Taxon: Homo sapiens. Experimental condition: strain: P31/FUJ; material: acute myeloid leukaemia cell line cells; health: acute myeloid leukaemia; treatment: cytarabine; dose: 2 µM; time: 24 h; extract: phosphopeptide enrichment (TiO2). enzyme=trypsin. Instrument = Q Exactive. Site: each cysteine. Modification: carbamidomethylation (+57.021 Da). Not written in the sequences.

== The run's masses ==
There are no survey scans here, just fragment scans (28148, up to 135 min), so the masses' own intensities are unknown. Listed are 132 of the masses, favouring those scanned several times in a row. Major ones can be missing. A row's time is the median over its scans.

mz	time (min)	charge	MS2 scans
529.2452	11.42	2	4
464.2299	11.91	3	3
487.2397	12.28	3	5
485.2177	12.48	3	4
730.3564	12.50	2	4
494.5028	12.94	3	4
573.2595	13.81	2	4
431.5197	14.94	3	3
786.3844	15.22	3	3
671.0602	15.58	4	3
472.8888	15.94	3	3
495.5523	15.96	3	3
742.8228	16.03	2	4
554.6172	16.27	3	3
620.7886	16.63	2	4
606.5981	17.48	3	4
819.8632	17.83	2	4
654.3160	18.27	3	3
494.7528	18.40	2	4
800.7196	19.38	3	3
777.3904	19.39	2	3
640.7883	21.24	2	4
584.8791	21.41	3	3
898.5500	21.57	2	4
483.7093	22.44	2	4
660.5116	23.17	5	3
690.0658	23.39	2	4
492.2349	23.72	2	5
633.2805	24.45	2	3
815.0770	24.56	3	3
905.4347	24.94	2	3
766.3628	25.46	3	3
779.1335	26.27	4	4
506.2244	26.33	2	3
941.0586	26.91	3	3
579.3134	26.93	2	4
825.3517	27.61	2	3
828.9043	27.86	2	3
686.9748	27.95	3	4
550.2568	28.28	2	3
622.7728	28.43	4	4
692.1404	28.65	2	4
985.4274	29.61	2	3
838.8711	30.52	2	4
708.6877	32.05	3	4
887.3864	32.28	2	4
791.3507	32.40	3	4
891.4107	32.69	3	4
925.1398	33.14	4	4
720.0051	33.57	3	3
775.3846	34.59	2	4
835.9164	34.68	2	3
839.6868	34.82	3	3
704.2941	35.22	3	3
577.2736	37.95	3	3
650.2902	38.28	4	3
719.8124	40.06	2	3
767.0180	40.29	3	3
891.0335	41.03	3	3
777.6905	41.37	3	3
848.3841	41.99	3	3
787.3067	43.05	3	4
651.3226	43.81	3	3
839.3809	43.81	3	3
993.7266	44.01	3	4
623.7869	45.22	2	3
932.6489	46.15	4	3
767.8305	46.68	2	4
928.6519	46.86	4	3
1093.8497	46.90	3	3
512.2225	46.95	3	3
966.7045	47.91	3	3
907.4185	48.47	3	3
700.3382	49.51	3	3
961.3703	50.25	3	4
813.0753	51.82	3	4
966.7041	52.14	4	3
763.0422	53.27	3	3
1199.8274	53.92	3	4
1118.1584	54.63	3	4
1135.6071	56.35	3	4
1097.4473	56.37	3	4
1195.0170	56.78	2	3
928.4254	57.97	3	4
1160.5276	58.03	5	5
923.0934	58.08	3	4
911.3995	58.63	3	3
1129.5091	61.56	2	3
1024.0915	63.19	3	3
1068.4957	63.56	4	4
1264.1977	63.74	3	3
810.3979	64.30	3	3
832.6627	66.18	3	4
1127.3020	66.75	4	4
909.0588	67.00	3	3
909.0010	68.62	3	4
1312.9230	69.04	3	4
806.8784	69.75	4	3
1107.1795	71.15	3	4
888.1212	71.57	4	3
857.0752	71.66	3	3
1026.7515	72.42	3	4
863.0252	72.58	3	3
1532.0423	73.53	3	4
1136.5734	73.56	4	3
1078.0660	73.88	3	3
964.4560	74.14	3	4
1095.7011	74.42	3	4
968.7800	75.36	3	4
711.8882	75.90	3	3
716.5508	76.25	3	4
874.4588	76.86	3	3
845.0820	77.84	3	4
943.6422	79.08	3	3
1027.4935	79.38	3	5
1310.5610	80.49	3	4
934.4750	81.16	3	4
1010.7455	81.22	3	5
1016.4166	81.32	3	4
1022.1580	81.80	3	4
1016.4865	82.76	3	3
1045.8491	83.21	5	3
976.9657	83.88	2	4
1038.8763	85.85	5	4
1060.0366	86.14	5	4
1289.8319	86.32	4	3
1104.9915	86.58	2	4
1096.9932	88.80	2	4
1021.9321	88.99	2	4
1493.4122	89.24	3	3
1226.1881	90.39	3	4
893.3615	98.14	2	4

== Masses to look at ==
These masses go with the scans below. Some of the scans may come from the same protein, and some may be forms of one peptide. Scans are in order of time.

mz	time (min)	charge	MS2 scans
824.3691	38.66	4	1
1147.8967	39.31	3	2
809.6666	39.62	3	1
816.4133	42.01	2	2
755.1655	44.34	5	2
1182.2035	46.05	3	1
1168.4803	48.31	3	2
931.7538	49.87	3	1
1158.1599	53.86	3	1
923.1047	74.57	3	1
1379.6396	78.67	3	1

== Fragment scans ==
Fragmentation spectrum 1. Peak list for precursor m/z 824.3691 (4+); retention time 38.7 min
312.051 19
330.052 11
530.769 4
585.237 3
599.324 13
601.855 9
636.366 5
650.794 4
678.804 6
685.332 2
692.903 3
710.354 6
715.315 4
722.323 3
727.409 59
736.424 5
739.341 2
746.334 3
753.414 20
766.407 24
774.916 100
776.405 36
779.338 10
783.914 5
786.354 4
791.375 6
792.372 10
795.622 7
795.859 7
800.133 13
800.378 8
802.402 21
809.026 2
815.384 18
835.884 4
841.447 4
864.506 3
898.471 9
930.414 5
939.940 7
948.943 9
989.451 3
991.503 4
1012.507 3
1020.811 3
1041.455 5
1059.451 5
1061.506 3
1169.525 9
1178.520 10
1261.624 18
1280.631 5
Best hit: HSDEGKEFEQIEQLKSDDS[Phospho]NGIENNVPR 50% / HSDEGKEFEQIEQLKS[Phospho]DDSNGIENNVPR 35%
Source protein: Embigin (EMB, Q6PCB8)
What each peak is (best match): 599.324 is y5 | 1178.520 is b21-98^2 | 779.338 is b13^2 | 898.471 is y8 | 948.943 is y17-98^2 | 710.354 is y6-18 | 1059.451 is b9 | 835.884 is b14^2 | 650.794 is b11^2 | 715.315 is b12^2 | 841.447 is y7 | 1012.507 is y9 | 585.237 is b10-18^2

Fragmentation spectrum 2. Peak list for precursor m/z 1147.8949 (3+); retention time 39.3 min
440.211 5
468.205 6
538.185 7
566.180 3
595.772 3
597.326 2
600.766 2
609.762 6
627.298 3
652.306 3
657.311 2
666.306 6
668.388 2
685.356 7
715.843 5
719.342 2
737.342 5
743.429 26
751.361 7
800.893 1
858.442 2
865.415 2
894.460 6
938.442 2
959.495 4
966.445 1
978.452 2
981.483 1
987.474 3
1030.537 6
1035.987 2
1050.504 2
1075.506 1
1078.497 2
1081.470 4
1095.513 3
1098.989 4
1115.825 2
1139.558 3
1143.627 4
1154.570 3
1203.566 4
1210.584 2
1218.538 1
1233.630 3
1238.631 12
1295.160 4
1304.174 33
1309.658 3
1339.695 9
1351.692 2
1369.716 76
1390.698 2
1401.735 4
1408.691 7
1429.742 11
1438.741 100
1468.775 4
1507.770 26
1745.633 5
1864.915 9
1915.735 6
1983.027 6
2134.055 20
Best hit: SDS[Phospho]PVPTAPTSGGPKPSTASAVPELATDPELEKK 75% / S[Phospho]DSPVPTAPTSGGPKPSTASAVPELATDPELEKK 15%
Source protein: N(6)-adenosine-methyltransferase catalytic subunit METTL3 (METTL3, Q86U44)
What each peak is (best match): 1438.741 is y29^2 | 1369.716 is y12 | 1304.174 is y26^2 | 743.429 is y6 | 1429.742 is y29-18^2 | 1339.695 is y27^2 | 685.356 is y12^2 | 538.185 is a5 | 468.205 is b5-98 | 1030.537 is y9 | 666.306 is b7-98 | 1983.027 is y19 | 737.342 is b8-98 | 1143.627 is y10 | 959.495 is y8 | 1468.775 is y13 | 1295.160 is y26-18^2 | 566.180 is b5 | 627.298 is int. PELATD | 1351.692 is y12-18 | 858.442 is y7 | 938.442 is b21-98^2 | 978.452 is b21-18^2 | 597.326 is int. PELEK

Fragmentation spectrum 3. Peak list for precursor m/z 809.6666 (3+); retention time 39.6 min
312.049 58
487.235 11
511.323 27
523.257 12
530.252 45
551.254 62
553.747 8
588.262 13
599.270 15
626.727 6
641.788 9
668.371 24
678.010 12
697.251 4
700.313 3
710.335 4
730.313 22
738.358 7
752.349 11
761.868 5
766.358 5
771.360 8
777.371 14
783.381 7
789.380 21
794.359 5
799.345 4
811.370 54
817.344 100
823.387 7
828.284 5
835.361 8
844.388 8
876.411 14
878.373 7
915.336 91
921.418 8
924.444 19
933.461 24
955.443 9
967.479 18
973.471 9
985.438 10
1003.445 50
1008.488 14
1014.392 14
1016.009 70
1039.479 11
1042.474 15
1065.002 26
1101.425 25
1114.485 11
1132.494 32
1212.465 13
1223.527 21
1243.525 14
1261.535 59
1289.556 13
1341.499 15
Best hit: HQDGLPYIDDS[Phospho]PSSS[Phospho]PHLSSK 70%
Source protein: Breakpoint cluster region protein (BCR, P11274), if the peptide is right
What each peak is: 817.344 is y7-18 | 551.254 is b5 | 811.370 is b7 | 668.371 is y6 | 1223.527 is b11-98 | 924.444 is b8 | 588.262 is y11-98^2 | 523.257 is a5 | 1039.479 is b9 | 553.747 is y10^2 | 835.361 is y7

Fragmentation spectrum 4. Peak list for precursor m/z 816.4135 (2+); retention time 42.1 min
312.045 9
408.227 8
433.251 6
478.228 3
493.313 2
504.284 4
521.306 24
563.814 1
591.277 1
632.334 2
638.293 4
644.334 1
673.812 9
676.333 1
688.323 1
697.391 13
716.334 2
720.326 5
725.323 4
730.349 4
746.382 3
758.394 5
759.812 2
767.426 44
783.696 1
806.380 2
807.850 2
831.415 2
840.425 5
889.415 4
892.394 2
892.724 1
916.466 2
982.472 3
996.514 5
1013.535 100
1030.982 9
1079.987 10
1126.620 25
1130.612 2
Best hit: AS[Phospho]PGLLPVANGNSLNK 90%
Source protein: Myocyte-specific enhancer factor 2D (MEF2D, Q14814)
What each peak is: 1013.535 is y10 | 767.426 is p-98^2 | 1126.620 is y11 | 521.306 is b6-98 | 697.391 is y14^2 | 408.227 is b5-98 | 996.514 is y10-17 | 746.382 is y7 | 982.472 is b10-18 | 716.334 is b7 | 632.334 is y6 | 563.814 is y11^2

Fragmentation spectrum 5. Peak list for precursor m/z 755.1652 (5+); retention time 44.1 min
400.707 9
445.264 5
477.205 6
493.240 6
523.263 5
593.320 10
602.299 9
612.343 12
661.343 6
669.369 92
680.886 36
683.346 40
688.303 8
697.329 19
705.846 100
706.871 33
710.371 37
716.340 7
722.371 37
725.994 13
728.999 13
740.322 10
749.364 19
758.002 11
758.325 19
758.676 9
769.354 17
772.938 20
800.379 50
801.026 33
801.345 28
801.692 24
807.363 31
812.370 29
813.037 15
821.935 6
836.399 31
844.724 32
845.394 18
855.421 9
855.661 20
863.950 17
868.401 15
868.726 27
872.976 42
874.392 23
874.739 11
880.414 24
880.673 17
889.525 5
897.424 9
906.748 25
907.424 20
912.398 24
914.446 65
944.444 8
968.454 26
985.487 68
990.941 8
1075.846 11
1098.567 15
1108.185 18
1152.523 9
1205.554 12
Best hit: AAIPPPVY[Phospho]EEQDRPRSPTGPSNSFLANMGGTVAHK 30% / AAIPPPVYEEQDRPRS[Phospho]PTGPSNSFLANMGGTVAHK 25% / AAIPPPVYEEQDRPRSPTGPS[Phospho]NSFLANMGGTVAHK 15% / AAIPPPVYEEQDRPRSPTGPSNS[Phospho]FLANMGGTVAHK 15%
Source protein: Splicing factor 45 (RBM17, Q96I25)
What each peak is (best match): 669.369 is y7 | 985.487 is y10 | 914.446 is y9 | 710.371 is y21^3 | 968.454 is y10-17 | 1108.185 is y30^3 | 1098.567 is y11 | 612.343 is y6 | 1075.846 is y29^3 | 897.424 is y9-17 | 400.707 is y8^2 | 493.240 is y10^2

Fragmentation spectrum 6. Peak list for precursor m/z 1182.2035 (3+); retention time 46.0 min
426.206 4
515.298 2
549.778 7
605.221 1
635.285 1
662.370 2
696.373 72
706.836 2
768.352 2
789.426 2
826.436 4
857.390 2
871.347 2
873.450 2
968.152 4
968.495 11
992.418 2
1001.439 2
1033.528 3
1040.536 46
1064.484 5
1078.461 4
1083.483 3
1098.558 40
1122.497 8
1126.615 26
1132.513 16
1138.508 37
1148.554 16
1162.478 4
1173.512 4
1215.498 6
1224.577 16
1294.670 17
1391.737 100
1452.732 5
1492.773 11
Best hit: DSSTSYTETKDPS[Phospho]SGQEVATPPVPQLQVCEPK selected as M+2 25% / DSSTSYTETKDPSS[Phospho]GQEVATPPVPQLQVCEPK selected as M+2 20%
Source protein: Apoptotic chromatin condensation inducer in the nucleus (ACIN1, Q9UKV3), if the peptide is right
What each peak is (best match): 1391.737 is y12 | 696.373 is y12^2 | 1098.558 is y9 | 1294.670 is y11 | 1492.773 is y13 | 549.778 is y9^2 | 1215.498 is b11 | 871.347 is b8 | 873.450 is y7

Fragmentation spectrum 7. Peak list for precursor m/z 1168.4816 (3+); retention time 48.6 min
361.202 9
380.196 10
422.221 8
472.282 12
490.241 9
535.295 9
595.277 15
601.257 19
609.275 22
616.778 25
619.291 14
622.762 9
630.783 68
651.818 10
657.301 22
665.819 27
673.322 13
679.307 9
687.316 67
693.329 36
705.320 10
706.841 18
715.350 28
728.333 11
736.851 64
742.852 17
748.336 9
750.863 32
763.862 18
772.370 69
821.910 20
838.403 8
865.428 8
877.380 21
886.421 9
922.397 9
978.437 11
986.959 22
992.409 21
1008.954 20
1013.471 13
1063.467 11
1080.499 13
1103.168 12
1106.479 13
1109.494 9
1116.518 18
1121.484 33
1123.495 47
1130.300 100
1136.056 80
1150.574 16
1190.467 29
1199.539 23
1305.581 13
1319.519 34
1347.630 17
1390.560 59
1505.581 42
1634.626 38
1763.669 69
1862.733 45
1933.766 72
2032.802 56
Best hit: unassigned

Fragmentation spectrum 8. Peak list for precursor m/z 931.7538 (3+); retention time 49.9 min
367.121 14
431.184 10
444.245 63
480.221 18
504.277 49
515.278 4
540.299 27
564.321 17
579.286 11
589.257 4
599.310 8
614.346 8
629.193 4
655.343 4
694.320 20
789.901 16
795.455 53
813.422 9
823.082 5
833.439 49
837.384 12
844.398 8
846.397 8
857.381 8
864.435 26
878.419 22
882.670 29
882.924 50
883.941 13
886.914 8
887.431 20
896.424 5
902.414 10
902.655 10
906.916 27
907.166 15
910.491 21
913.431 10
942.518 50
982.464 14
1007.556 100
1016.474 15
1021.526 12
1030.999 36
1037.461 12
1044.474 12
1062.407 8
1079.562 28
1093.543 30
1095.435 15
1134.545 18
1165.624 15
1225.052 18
Best hit: M[Oxidation]DS[Phospho]NIQGIENPGFEASPPAQGIPEAK 35% / M[Oxidation]DSNIQGIENPGFEAS[Phospho]PPAQGIPEAK 25%
Source protein: V-type immunoglobulin domain-containing suppressor of T-cell activation (VSIR, Q9H7M9), if the peptide is right
What each peak is (best match): 1007.556 is y10 | 444.245 is y4 | 504.277 is y10^2 | 540.299 is y5-17 | 910.491 is y9 | 789.901 is y16-17^2 | 1165.624 is y12 | 844.398 is y24^3 | 857.381 is b8-98 | 614.346 is y6 | 589.257 is int. PGFEAS

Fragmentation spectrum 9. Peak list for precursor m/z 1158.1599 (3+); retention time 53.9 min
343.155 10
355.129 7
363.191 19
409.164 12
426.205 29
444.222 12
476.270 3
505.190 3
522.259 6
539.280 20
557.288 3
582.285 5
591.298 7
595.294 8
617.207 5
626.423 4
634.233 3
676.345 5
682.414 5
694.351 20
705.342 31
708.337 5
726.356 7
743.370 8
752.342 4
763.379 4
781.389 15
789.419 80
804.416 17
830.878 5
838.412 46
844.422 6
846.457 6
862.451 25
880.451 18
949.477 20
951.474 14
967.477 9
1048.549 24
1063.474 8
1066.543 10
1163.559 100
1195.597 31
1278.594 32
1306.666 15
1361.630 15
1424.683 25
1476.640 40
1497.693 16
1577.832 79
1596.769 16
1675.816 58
Best hit: SVVGHDVSVSVETQGDDWDT[Phospho]DPDFVNDISEK selected as M+1 95%
Source protein: Hematopoietic lineage cell-specific protein (HCLS1, P14317)
What each peak is: 1163.559 is y10 | 1476.640 is y13-98 | 1278.594 is y11 | 1195.597 is b12 | 705.342 is y6 | 1424.683 is b14 | 862.451 is b9-18 | 1048.549 is b11-18 | 949.477 is b10-18 | 694.351 is b7 | 363.191 is y3 | 880.451 is b9 | 804.416 is y7 | 1596.769 is b16 | 781.389 is b8 | 1361.630 is y12-98 | 951.474 is y8 | 1066.543 is b11 | 967.477 is b10 | 595.294 is b6 | 591.298 is y5 | 582.285 is y10^2 | 676.345 is b7-18 | 763.379 is b8-18 | 476.270 is y4

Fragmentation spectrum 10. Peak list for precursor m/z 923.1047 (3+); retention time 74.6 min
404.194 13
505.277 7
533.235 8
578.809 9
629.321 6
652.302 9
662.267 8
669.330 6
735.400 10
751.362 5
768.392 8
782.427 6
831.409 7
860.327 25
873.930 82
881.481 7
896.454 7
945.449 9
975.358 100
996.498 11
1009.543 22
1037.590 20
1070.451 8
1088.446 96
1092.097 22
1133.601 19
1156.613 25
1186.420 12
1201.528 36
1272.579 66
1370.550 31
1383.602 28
Best hit: LVQGGGAANLQFIQALLDS[Phospho]EEENDR 99%
Source protein: DDB1- and CUL4-associated factor 11 (DCAF11, Q8TEB1)
What each peak is: 975.358 is y8-98 | 1088.446 is y9-98 | 1272.579 is y11-98 | 1201.528 is y10-98 | 1370.550 is y11 | 860.327 is y7-98 | 1156.613 is b12 | 1009.543 is b11 | 404.194 is y3 | 1186.420 is y9 | 662.267 is y5 | 768.392 is b9 | 533.235 is y4 | 881.481 is b10 | 751.362 is b9-17

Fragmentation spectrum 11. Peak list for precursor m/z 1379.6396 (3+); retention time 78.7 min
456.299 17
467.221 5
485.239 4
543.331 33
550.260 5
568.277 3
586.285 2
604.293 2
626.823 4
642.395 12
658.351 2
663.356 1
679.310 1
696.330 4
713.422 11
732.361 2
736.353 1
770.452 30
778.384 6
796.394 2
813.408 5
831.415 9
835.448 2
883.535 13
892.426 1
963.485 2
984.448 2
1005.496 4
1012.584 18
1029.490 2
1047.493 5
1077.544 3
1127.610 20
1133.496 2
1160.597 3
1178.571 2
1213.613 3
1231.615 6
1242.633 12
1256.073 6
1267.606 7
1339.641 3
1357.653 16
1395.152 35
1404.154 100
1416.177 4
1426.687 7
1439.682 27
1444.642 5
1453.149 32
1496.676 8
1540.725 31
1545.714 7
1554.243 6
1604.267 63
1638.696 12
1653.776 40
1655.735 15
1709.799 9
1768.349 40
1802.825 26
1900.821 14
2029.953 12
Best hit: AGSSSLTQVTDLAPSLHDLDNIFDNS[Phospho]DDDELGAVSPALR selected as M+1 99%
Source protein: Mediator of RNA polymerase II transcription subunit 13-like (MED13L, Q71F56)
What each peak is: 1404.154 is y26-98^2 | 1604.267 is y30-98^2 | 1653.776 is y31-98^2 | 1768.349 is y33-98^2 | 543.331 is y5 | 1453.149 is y26^2 | 1540.725 is y15-98 | 770.452 is y8 | 1439.682 is y27-98^2 | 1802.825 is y17-98 | 1127.610 is y11 | 1012.584 is y10 | 456.299 is y4 | 1357.653 is y13 | 1655.735 is y16-98 | 1900.821 is y17 | 883.535 is y9 | 1242.633 is y12 | 2029.953 is y19-98 | 1638.696 is y15 | 642.395 is y6 | 713.422 is y7 | 831.415 is b9 | 1426.687 is y14-98 | 1231.615 is b13 | 1047.493 is b11 | 813.408 is b9-18 | 1444.642 is y26-17^2 | 550.260 is int. PSLHD | 485.239 is b6-18 | 1160.597 is b12 | 1339.641 is y13-18 | 1213.613 is b13-18 | 732.361 is b8 | 604.293 is b7 | 586.285 is b7-18 | 1029.490 is b11-18

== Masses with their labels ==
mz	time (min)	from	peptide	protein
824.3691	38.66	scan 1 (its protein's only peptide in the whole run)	HSDEGKEFEQIEQLKSDDS[Phospho]NGIENNVPR (site uncertain)	EMB (rests on one peptide)
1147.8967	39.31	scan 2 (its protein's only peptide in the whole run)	SDS[Phospho]PVPTAPTSGGPKPSTASAVPELATDPELEKK (site uncertain)	METTL3 (rests on one peptide)
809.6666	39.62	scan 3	HQDGLPYIDDS[Phospho]PSSS[Phospho]PHLSSK (uncertain)	BCR, if the peptide is right
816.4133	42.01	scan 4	AS[Phospho]PGLLPVANGNSLNK	MEF2D
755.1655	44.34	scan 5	AAIPPPVY[Phospho]EEQDRPRSPTGPSNSFLANMGGTVAHK (site uncertain)	RBM17
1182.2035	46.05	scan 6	DSSTSYTETKDPS[Phospho]SGQEVATPPVPQLQVCEPK selected as M+2 (only a guess)	ACIN1, if the peptide is right
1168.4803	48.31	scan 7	unknown	-
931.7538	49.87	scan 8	M[Oxidation]DS[Phospho]NIQGIENPGFEASPPAQGIPEAK (only a guess)	VSIR, if the peptide is right
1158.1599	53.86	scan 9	SVVGHDVSVSVETQGDDWDT[Phospho]DPDFVNDISEK selected as M+1	HCLS1
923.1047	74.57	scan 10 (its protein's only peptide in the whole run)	LVQGGGAANLQFIQALLDS[Phospho]EEENDR	DCAF11 (rests on one peptide)
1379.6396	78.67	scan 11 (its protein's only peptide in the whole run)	AGSSSLTQVTDLAPSLHDLDNIFDNS[Phospho]DDDELGAVSPALR selected as M+1	MED13L (rests on one peptide)